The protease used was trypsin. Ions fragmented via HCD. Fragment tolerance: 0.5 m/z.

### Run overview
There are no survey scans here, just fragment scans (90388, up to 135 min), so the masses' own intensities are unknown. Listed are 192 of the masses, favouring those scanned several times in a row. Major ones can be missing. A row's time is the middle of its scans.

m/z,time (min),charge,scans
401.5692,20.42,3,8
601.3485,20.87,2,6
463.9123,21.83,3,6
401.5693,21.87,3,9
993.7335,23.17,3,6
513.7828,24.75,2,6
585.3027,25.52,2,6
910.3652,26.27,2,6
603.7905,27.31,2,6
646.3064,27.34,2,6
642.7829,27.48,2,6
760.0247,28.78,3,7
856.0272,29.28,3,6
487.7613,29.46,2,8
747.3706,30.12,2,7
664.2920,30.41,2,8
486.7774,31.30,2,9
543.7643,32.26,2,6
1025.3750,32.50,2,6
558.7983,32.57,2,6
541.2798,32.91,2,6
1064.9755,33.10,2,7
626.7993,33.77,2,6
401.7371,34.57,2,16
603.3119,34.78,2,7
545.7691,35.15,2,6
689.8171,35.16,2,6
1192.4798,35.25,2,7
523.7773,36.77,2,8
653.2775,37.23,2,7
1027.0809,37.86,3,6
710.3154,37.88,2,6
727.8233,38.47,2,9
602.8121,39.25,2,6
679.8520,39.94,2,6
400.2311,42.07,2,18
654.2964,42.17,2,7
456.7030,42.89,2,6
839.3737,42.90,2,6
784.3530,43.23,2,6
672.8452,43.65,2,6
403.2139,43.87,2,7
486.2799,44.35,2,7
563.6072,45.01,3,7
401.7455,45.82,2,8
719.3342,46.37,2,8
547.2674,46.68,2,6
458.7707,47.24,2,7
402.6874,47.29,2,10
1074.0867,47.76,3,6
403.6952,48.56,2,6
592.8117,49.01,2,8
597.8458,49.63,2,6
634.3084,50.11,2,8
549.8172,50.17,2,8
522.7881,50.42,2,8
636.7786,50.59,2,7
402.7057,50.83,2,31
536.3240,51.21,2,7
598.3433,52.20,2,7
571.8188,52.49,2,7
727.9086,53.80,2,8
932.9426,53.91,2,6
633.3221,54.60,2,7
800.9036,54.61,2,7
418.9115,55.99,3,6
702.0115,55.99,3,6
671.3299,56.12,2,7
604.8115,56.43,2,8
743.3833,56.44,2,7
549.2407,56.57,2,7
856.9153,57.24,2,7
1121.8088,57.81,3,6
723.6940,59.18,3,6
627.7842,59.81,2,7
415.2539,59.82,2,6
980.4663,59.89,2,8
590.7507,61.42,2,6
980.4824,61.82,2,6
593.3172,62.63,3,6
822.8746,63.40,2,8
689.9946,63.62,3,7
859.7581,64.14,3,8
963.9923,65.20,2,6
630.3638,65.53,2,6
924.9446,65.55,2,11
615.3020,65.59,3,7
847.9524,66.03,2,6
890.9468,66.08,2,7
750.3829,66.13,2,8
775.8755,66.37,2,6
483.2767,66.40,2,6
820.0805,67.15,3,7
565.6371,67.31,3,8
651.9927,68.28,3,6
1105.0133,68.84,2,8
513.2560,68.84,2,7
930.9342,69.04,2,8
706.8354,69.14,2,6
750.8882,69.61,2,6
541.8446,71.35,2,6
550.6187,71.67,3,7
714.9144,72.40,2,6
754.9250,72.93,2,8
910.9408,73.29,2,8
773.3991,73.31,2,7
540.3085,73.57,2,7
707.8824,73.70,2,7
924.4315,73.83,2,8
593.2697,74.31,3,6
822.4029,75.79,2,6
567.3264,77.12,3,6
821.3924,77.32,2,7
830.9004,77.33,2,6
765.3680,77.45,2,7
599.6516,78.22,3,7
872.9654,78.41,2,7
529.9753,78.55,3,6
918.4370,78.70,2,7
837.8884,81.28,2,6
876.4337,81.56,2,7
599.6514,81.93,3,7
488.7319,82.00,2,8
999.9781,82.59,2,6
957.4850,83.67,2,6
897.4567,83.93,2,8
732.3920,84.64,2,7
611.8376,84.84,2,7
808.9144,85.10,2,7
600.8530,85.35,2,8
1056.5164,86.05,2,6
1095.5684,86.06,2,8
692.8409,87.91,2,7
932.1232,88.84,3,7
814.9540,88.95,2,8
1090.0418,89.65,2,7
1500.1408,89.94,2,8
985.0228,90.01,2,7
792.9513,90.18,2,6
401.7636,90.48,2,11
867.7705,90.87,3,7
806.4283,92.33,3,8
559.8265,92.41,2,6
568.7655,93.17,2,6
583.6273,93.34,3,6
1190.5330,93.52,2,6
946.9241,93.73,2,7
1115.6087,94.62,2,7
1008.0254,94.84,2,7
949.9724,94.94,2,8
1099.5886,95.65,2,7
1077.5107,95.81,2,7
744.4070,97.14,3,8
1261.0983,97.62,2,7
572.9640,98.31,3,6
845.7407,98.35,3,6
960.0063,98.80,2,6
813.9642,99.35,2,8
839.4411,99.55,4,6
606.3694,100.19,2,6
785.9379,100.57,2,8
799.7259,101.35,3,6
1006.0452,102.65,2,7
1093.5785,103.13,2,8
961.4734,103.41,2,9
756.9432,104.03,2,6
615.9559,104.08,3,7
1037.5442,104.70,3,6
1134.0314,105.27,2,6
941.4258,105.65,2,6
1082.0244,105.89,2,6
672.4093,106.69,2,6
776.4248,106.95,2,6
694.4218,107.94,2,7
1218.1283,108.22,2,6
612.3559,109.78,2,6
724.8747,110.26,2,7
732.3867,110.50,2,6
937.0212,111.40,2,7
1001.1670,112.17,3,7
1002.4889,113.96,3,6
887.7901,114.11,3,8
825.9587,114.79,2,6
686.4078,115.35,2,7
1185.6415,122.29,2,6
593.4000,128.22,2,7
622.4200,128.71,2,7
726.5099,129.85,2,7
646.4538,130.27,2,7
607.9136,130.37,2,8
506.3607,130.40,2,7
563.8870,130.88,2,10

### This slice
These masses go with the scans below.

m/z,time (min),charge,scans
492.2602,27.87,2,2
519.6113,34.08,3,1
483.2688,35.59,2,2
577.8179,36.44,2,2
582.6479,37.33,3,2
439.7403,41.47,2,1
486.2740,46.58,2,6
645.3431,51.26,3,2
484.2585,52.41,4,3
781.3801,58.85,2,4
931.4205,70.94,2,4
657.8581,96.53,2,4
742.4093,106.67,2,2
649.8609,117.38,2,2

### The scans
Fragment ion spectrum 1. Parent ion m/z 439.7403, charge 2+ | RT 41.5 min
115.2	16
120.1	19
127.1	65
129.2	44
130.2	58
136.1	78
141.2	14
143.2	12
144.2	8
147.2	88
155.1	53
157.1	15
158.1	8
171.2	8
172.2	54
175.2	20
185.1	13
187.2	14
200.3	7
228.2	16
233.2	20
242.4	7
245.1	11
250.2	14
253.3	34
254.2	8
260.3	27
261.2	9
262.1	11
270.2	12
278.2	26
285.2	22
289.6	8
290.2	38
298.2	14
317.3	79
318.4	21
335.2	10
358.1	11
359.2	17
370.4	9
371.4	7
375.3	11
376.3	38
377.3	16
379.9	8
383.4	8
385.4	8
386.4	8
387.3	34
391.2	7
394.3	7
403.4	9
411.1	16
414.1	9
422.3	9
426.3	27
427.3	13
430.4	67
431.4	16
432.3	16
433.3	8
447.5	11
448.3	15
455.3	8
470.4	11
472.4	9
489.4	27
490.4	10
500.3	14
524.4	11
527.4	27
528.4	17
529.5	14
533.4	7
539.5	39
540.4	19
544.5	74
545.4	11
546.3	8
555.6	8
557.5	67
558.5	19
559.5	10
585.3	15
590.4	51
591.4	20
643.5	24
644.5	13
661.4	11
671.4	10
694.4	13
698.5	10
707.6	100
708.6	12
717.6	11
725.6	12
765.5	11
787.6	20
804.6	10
Peak assignments: 707.6 -> y6+, 147.2 -> y1+, 317.3 -> y3+, 136.1 -> Imm-Y, 544.5 -> y5+, 430.4 -> y4+, 172.2 -> b2+, 155.1 -> b2-NH3+, 129.2 -> y1-H2O+, 260.3 -> y2+, 527.4 -> y5-NH3+, 431.4 -> y4+ isotope, 708.6 -> y6+ isotope, 335.2 -> b3+, 242.4 -> y2-H2O+
Matches:
1. GNYNLGIK [99%]

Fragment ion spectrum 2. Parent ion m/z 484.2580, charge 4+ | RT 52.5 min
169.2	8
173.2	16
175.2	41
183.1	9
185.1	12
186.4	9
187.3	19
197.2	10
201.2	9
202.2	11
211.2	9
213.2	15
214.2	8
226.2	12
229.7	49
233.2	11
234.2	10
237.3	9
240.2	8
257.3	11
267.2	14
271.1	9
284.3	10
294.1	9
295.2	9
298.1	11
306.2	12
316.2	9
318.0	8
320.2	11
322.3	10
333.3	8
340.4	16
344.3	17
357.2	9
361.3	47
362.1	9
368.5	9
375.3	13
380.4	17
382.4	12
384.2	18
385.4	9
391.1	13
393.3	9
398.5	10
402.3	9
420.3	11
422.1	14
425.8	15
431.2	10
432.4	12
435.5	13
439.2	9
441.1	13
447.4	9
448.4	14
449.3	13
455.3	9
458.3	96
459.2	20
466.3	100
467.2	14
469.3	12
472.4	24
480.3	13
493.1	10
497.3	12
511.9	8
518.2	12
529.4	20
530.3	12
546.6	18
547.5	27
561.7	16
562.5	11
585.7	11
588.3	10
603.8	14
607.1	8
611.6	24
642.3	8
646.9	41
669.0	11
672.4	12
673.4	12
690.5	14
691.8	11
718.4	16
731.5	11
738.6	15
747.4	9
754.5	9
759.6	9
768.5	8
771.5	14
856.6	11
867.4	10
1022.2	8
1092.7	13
Peak assignments: 458.3 -> y4+, 229.7 -> y4++, 361.3 -> y3+, 646.9 -> b12++, 175.2 -> y1+, 611.6 -> b11++, 459.2 -> y4+ isotope, 529.4 -> y5+, 173.2 -> a2+, 867.4 -> y16++, 201.2 -> b2+, 747.4 -> b7+, 642.3 -> y6+
Matches:
1. SLPKPSHPDYVALAPADR [99%]

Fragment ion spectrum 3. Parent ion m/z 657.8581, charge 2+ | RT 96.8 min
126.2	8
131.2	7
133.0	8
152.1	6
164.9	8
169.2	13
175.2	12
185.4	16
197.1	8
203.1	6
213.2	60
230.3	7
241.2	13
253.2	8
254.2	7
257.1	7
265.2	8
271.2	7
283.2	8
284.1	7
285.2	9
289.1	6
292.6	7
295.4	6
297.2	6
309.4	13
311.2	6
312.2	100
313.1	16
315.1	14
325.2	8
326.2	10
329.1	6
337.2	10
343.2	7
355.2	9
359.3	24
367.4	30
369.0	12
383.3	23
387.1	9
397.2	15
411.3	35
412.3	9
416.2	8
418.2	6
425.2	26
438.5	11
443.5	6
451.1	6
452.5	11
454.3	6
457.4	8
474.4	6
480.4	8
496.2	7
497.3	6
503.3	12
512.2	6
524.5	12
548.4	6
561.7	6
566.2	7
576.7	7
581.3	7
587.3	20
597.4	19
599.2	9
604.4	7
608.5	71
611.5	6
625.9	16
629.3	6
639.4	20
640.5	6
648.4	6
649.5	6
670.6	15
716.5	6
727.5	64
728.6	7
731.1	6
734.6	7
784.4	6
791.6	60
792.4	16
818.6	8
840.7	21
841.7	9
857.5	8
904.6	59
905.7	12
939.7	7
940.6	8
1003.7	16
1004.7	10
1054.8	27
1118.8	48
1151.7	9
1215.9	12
Peak assignments: 312.2 -> b3+, 608.5 -> y11++, 791.6 -> y7+, 904.6 -> y8+, 1118.8 -> y10+, 411.3 -> b4+, 359.3 -> y3+, 383.3 -> a4+, 587.3 -> y5+, 1003.7 -> y9+, 792.4 -> y7+ isotope, 169.2 -> a2+, 524.5 -> b5+, 175.2 -> y1+, 1215.9 -> y11+, 905.7 -> y8+ isotope, 1004.7 -> y9+ isotope, 412.3 -> b4+ isotope, 457.4 -> y4-NH3+, 581.3 -> b6+, 271.2 -> y2-NH3+, 734.6 -> y6+, 474.4 -> y4+, 716.5 -> y6-H2O+
Matches:
1. VPDVLGM(+15.99)LDALR [99%]

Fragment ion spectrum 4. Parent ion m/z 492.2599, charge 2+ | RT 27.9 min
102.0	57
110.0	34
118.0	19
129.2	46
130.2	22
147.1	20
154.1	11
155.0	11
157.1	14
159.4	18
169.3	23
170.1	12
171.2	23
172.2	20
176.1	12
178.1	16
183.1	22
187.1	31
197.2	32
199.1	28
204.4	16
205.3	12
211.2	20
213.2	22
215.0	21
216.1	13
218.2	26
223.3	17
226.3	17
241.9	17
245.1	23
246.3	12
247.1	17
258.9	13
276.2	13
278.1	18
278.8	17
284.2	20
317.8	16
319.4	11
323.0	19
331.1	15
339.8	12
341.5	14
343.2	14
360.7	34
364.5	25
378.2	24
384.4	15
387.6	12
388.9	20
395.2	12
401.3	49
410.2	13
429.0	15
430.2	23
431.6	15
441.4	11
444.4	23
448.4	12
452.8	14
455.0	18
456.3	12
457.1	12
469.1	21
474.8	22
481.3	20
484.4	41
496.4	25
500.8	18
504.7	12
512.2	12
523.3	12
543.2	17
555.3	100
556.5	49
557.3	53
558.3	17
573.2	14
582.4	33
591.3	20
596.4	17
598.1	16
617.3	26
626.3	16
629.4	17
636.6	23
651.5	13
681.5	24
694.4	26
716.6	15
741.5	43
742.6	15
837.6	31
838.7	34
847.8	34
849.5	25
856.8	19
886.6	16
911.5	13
Peak assignments: -
Matches: no reliable match

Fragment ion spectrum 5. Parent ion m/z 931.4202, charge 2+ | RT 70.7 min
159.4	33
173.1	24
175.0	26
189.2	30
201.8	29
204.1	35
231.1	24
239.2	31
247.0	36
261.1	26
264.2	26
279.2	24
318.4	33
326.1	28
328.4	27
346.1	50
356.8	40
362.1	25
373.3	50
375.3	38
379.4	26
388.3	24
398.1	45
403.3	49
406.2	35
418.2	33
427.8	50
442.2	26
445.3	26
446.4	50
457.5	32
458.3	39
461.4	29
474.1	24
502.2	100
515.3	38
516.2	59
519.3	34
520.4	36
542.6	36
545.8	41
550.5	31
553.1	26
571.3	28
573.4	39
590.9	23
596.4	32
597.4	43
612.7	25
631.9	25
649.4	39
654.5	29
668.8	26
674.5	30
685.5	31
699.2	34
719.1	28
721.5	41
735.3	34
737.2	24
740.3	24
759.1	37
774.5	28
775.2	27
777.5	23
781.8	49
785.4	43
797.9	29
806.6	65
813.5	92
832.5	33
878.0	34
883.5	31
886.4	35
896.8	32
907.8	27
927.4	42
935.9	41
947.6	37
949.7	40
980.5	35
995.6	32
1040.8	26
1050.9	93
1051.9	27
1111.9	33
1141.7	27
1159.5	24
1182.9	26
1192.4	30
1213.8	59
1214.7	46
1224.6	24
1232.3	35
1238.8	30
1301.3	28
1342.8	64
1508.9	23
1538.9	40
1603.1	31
Peak assignments: 1050.9 -> y10+, 806.6 -> y8+, 1342.8 -> y12+, 1213.8 -> y11+, 403.3 -> b4-H2O+, 1214.7 -> y11+ isotope, 927.4 -> b8+, 721.5 -> y13++, 935.9 -> y9+, 649.4 -> b6+, 520.4 -> b5+, 204.1 -> y2+, 519.3 -> y5+, 418.2 -> y4+, 1051.9 -> y10+ isotope
Matches:
1. FDGTVEYDESSLTVN(+0.98)GK [85%]

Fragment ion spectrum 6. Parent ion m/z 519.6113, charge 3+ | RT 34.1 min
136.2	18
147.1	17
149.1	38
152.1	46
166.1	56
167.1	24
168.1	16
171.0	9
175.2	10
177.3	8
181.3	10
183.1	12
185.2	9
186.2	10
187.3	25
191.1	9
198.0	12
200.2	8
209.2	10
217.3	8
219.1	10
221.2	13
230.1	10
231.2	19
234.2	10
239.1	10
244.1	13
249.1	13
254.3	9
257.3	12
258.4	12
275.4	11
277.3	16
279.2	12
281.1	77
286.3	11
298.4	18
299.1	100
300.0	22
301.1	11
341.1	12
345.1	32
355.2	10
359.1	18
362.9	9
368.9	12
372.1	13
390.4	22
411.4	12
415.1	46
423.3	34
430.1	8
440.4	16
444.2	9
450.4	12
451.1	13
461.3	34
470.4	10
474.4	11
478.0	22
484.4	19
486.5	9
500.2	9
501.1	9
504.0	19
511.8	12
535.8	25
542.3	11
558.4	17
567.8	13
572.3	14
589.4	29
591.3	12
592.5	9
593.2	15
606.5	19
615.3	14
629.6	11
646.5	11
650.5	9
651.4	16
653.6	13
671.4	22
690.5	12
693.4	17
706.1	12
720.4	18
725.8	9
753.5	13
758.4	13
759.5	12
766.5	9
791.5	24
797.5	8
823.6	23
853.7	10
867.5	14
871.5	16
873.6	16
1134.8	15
Peak assignments: 423.3 -> b4+, 535.8 -> b11++, 791.5 -> b8+, 720.4 -> b7+, 558.4 -> y5+, 147.1 -> y1+, 567.8 -> y11++, 706.1 -> b14++, 591.3 -> b6+, 500.2 -> b10++, 766.5 -> y7+
Matches:
1. HGEVPAEAHAALVQK [98%]

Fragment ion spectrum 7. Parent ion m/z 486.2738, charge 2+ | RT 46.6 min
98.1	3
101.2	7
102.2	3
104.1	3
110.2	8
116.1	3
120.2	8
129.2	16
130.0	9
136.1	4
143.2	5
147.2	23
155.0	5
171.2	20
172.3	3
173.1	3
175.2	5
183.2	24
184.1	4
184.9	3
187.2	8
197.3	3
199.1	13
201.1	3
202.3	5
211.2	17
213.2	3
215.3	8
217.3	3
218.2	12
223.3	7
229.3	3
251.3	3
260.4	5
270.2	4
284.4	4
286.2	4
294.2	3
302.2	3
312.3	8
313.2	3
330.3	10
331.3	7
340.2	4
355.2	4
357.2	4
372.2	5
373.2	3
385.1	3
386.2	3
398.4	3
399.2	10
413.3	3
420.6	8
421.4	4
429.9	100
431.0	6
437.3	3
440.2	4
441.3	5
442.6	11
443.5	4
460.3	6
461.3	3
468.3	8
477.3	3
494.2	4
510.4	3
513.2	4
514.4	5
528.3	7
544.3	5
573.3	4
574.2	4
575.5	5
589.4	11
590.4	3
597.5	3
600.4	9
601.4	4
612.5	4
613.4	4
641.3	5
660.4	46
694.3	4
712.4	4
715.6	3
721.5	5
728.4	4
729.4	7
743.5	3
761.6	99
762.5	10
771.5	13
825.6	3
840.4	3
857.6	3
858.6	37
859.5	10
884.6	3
Peak assignments: 429.9 -> y8++, 761.6 -> y7+, 660.4 -> y6+, 858.6 -> y8+, 183.2 -> a2+, 147.2 -> y1+, 211.2 -> b2+, 129.2 -> y1-H2O+, 218.2 -> y2+, 589.4 -> y5+, 762.5 -> y7+ isotope, 859.5 -> y8+ isotope, 312.3 -> b3+, 460.3 -> y4+, 641.3 -> b6+, 284.4 -> a3+, 294.2 -> b3-H2O+, 743.5 -> y7-H2O+, 825.6 -> b8+, 590.4 -> y5+ isotope
Matches:
1. LPTAEELAK [99%]

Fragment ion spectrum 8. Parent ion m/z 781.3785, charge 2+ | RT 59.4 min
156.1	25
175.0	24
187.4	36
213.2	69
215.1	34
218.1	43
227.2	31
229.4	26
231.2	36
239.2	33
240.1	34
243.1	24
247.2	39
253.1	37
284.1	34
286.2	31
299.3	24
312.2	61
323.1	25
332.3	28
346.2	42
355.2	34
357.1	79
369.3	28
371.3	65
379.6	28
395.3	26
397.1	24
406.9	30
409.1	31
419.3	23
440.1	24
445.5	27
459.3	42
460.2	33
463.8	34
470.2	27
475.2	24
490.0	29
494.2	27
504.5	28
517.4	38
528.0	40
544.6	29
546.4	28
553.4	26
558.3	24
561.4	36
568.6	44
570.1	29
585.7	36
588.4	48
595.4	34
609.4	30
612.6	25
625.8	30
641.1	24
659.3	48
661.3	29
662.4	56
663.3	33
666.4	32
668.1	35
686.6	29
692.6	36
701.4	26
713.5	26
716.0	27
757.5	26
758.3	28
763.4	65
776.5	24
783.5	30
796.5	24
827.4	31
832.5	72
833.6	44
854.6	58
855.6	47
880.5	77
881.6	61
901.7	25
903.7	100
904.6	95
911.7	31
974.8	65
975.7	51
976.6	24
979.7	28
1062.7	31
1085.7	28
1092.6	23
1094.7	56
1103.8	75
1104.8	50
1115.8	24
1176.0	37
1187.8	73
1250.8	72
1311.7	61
Peak assignments: 903.7 -> y11+, 1103.8 -> y13+, 832.5 -> y10+, 1250.8 -> y14+, 213.2 -> b2+, 974.8 -> y12+, 312.2 -> b3+, 662.4 -> y8+, 975.7 -> y12+ isotope, 1104.8 -> y13+ isotope, 659.3 -> b6+, 588.4 -> b5+, 833.6 -> y10+ isotope, 218.1 -> y2+, 459.3 -> b4+, 346.2 -> y4+, 561.4 -> y7+, 284.1 -> a3+, 504.5 -> y6+, 1085.7 -> y13-H2O+, 757.5 -> y9-H2O+
Matches:
1. DPVM(+15.99)EAAGLTGSAGAAK [99%]

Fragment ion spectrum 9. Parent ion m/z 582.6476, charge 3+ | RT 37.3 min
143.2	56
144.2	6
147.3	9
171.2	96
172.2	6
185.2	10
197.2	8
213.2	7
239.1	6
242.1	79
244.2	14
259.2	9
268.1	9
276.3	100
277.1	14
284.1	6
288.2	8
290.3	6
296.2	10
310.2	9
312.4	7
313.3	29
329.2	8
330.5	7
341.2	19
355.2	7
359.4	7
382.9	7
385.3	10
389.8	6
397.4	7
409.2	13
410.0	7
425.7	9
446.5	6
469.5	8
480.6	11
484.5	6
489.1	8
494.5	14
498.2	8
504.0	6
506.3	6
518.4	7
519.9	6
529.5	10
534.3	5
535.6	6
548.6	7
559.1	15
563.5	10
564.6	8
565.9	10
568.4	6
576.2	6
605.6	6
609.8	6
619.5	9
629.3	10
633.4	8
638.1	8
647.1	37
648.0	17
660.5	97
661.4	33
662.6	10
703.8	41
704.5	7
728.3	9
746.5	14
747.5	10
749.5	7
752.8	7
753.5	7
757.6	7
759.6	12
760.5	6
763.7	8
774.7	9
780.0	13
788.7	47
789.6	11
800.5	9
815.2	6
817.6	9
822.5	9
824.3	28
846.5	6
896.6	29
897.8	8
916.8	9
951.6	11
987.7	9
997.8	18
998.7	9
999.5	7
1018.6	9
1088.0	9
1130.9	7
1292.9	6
Peak assignments: 276.3 -> y2+, 660.5 -> y6+, 171.2 -> b2+, 242.1 -> b3+, 143.2 -> a2+, 788.7 -> y15++, 703.8 -> y13++, 647.1 -> y12++, 661.4 -> y6+ isotope, 896.6 -> y8+, 313.3 -> a4+, 824.3 -> y16++, 341.2 -> b4+, 997.8 -> y9+, 559.1 -> y10-H2O++, 494.5 -> b10++, 759.6 -> y7+, 563.5 -> y5+, 987.7 -> b10+, 998.7 -> y9+ isotope, 259.2 -> y2-NH3+, 469.5 -> y13+++, 897.8 -> y8+ isotope, 749.5 -> b8+, 1292.9 -> y12+, 760.5 -> y7+ isotope
Matches:
1. VAAVIGTHTHVPTADTR [99%]

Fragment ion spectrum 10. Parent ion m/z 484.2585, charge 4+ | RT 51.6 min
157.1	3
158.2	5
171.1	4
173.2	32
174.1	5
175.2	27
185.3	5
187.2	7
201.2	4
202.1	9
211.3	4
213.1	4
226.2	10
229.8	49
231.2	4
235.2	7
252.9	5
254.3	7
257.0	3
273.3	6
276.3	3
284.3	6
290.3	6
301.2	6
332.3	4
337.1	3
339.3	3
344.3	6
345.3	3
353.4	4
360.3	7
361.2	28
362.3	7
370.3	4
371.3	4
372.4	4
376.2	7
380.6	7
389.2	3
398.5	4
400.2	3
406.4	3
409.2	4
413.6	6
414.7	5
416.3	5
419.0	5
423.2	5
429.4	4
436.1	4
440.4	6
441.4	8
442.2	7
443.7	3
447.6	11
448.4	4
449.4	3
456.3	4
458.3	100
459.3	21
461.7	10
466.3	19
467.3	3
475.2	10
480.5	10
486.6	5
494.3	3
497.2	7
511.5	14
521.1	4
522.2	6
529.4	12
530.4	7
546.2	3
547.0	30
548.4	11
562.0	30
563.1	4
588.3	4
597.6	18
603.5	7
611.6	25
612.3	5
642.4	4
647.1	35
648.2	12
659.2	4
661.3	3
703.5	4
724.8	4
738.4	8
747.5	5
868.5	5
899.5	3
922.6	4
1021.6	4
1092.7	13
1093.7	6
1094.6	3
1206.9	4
Same precursor as scan 2. Shared peaks include that scan's b11++, b12++, y1+, y3+, y4+, y4++, y5+ and y6+.
Peak assignments: 458.3 -> y4+, 229.8 -> y4++, 647.1 -> b12++, 173.2 -> a2+, 562.0 -> b10++, 361.2 -> y3+, 175.2 -> y1+, 611.6 -> b11++, 459.3 -> y4+ isotope, 529.4 -> y5+, 480.5 -> b9++, 441.4 -> y4-NH3+, 362.3 -> y3+ isotope, 290.3 -> y2+, 747.5 -> b7+, 642.4 -> y6+, 201.2 -> b2+
Matches:
1. SLPKPSHPDYVALAPADR [99%]

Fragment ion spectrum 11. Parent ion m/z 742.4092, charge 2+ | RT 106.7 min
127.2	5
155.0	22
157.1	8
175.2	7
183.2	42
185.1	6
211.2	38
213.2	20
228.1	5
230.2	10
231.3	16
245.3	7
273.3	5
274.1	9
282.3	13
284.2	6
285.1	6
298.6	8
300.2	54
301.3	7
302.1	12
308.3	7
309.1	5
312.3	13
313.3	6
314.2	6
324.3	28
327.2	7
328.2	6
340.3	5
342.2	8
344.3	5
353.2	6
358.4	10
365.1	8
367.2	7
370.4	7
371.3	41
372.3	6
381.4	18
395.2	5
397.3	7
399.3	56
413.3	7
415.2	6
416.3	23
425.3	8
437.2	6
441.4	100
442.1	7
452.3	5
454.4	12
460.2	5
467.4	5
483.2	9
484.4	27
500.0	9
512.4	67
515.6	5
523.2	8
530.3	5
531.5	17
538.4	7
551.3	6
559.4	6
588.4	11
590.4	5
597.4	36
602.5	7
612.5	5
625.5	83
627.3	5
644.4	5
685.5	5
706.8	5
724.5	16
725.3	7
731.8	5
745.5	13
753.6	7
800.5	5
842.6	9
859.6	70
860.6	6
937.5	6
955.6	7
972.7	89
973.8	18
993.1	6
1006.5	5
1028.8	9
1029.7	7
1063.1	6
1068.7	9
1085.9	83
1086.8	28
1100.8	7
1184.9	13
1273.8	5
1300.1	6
Peak assignments: 972.7 -> y9+, 1085.9 -> y10+, 625.5 -> b6+, 859.6 -> y8+, 512.4 -> b5+, 399.3 -> b4+, 300.2 -> b3+, 371.3 -> a4+, 597.4 -> a6+, 1086.8 -> y10+ isotope, 484.4 -> a5+, 416.3 -> y4+, 381.4 -> b4-H2O+, 973.8 -> y9+ isotope, 531.5 -> y5+, 1184.9 -> y11+, 282.3 -> b3-H2O+, 745.5 -> y7+, 1068.7 -> b10+, 842.6 -> y8-NH3+, 157.1 -> a2+, 175.2 -> y1+, 955.6 -> y9-NH3+, 860.6 -> y8+ isotope, 644.4 -> y6+
Matches:
1. SPDVLLNTLDALGR [99%]

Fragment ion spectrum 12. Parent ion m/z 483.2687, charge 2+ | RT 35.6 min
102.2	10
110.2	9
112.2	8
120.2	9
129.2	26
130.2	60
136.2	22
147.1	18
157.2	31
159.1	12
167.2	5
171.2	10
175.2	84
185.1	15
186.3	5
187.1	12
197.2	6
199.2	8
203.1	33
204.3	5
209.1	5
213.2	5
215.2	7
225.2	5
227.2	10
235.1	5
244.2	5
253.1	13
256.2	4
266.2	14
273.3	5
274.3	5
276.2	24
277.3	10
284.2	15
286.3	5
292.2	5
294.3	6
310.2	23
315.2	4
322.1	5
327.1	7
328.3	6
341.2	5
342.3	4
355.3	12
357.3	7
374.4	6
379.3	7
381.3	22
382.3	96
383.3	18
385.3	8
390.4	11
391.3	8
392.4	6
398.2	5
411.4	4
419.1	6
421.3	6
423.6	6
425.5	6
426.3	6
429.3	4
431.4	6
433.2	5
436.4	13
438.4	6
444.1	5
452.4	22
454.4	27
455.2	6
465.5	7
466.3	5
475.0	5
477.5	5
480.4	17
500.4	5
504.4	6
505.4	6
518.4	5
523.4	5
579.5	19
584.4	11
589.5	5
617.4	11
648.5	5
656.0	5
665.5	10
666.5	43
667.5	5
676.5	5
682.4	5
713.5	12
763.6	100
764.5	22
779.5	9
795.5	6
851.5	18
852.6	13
Peak assignments: 763.6 -> y7+, 382.3 -> y7++, 175.2 -> a2+, 130.2 -> y1-NH3+, 666.5 -> y6+, 203.1 -> b2+, 129.2 -> y1-H2O+, 310.2 -> y2+, 381.3 -> y3+, 136.2 -> Imm-Y, 764.5 -> y7+ isotope, 579.5 -> y5+, 147.1 -> y1+, 480.4 -> y4+, 185.1 -> b2-H2O+, 667.5 -> y6+ isotope, 648.5 -> y6-H2O+, 292.2 -> y2-H2O+
Matches:
1. TTPSVVAYK [99%]

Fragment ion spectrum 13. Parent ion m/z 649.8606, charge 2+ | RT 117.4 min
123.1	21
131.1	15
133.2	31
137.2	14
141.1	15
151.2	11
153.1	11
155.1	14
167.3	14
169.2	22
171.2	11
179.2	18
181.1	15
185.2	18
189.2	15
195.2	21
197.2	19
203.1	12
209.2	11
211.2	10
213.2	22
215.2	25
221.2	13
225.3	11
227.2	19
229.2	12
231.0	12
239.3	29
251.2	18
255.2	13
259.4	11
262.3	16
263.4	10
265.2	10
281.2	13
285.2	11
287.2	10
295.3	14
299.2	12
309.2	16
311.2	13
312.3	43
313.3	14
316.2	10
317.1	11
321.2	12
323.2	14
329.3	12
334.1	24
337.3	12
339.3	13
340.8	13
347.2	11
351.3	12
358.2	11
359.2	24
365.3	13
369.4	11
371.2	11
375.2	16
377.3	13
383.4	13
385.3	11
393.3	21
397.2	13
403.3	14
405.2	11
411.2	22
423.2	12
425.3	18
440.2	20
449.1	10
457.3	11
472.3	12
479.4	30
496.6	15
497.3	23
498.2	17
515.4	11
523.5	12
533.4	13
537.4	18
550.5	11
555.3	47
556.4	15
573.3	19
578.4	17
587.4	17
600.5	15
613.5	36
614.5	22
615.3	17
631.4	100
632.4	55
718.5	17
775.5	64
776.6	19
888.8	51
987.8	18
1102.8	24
Against scan 3, this peptide measures about 16.00 Da lighter. The peaks in common include scan 3's b3+, b4+, y3+ and y5+. Moved by the same mass: that scan's y6+ to 718.5, y7+ to 775.5, y8+ to 888.8, y9+ to 987.8, y10+ to 1102.8.
Peak assignments: 775.5 -> y7+, 888.8 -> y8+, 312.3 -> b3+, 359.2 -> y3+, 1102.8 -> y10+, 411.2 -> b4+, 169.2 -> a2+, 393.3 -> b4-H2O+, 776.6 -> y7+ isotope, 197.2 -> b2+, 987.8 -> y9+, 179.2 -> b2-H2O+, 718.5 -> y6+, 587.4 -> y5+, 383.4 -> a4+
Matches:
1. VPDVLGMLDALR [99%]

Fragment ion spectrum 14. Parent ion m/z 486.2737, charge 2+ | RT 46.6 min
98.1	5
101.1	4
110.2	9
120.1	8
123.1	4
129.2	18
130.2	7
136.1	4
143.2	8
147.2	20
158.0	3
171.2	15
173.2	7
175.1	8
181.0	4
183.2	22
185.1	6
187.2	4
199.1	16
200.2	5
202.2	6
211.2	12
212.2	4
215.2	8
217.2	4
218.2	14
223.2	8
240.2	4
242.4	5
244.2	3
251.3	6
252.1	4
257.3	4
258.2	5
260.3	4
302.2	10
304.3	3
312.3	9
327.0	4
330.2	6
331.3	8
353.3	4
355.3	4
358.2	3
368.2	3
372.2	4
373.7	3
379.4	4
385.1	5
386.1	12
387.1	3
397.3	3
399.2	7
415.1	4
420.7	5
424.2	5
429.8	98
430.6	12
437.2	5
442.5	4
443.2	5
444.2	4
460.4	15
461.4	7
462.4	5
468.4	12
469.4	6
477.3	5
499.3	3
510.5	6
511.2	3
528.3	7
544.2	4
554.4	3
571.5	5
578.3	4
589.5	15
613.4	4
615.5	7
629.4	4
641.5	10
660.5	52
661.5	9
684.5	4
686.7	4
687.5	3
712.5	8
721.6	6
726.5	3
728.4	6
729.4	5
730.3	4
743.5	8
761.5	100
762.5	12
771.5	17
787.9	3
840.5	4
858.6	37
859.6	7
Same precursor as scan 7 and at about the same time. Shared peaks include scan 7's y1+, y2+, y4+, y5+, y6+, y7+, y8+ and y8++.
Peak assignments: 761.5 -> y7+, 429.8 -> y8++, 660.5 -> y6+, 858.6 -> y8+, 183.2 -> a2+, 147.2 -> y1+, 129.2 -> y1-H2O+, 460.4 -> y4+, 589.5 -> y5+, 218.2 -> y2+, 211.2 -> b2+, 762.5 -> y7+ isotope, 641.5 -> b6+, 661.5 -> y6+ isotope, 312.3 -> b3+, 331.3 -> y3+, 743.5 -> y7-H2O+, 859.6 -> y8+ isotope
Matches:
1. LPTAEELAK [99%]

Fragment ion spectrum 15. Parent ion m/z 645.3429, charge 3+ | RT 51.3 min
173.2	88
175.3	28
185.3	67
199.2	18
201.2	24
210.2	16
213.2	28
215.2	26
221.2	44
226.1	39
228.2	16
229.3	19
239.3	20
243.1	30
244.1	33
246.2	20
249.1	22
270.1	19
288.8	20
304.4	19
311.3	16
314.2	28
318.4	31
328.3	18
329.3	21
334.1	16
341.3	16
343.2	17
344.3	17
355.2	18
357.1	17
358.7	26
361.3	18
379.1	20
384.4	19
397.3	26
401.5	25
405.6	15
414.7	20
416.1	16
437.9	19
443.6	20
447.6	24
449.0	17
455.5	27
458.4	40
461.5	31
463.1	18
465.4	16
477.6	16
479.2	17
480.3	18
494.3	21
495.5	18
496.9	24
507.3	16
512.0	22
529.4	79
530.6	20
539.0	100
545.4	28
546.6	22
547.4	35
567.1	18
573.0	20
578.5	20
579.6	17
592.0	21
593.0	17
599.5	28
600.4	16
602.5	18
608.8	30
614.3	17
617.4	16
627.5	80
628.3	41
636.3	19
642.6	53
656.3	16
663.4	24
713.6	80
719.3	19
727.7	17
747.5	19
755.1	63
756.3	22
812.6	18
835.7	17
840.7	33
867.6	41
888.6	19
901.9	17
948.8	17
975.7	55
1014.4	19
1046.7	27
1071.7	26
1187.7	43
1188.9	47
Same neutral mass as scan 10, at another charge and at about the same time. The peaks in common include scan 10's b2+, b7+, y1+, y3+, y4+, y5+ and y6+.
Peak assignments: 173.2 -> a2+, 713.6 -> y7+, 529.4 -> y5+, 755.1 -> y14++, 975.7 -> y9+, 642.6 -> y6+, 1187.7 -> y11+, 867.6 -> y16++, 458.4 -> y4+, 175.3 -> y1+, 201.2 -> b2+, 530.6 -> y5+ isotope, 747.5 -> b7+, 812.6 -> y8+, 361.3 -> y3+, 344.3 -> y3-NH3+
Matches:
1. SLPKPSHPDYVALAPADR [99%]

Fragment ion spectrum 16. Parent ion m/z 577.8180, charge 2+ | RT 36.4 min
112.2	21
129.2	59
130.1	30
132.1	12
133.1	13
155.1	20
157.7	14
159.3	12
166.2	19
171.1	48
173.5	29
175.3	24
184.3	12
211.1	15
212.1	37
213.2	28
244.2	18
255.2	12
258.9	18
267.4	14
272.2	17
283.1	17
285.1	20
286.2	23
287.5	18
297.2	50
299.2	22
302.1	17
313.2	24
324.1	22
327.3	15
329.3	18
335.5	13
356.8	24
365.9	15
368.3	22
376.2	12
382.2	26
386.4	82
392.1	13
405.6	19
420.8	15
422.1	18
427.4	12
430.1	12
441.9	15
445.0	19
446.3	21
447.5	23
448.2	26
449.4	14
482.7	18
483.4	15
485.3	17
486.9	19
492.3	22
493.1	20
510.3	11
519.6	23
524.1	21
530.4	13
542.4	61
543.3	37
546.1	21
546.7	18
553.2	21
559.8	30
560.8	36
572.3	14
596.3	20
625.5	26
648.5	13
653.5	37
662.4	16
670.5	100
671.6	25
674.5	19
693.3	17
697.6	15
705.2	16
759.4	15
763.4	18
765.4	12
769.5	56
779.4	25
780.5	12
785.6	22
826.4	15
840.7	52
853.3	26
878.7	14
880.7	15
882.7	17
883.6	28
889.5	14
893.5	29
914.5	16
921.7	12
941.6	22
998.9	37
Peak assignments: 670.5 -> y7+, 386.4 -> y4+, 542.4 -> y6+, 129.2 -> a2+, 769.5 -> y8+, 840.7 -> y9+, 653.5 -> b8-NH3+ or y7-NH3+, 883.6 -> b11+, 671.6 -> y7+ isotope, 175.3 -> y1+, 368.3 -> b5-H2O+ or y4-H2O+, 941.6 -> y10+, 329.3 -> y3+, 485.3 -> y5+ or b6+
Matches:
1. GVGTAVQGVGGPR [99%]

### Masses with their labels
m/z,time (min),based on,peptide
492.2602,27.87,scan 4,unlabelled
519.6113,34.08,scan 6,HGEVPAEAHAALVQK
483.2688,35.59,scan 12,TTPSVVAYK
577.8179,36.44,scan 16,GVGTAVQGVGGPR
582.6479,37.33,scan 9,VAAVIGTHTHVPTADTR
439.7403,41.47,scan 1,GNYNLGIK
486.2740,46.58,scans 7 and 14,LPTAEELAK
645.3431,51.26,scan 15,SLPKPSHPDYVALAPADR
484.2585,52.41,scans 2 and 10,SLPKPSHPDYVALAPADR
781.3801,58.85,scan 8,DPVM(+15.99)EAAGLTGSAGAAK
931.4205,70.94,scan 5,FDGTVEYDESSLTVN(+0.98)GK
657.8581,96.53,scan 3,VPDVLGM(+15.99)LDALR
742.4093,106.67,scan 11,SPDVLLNTLDALGR
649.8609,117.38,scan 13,VPDVLGMLDALR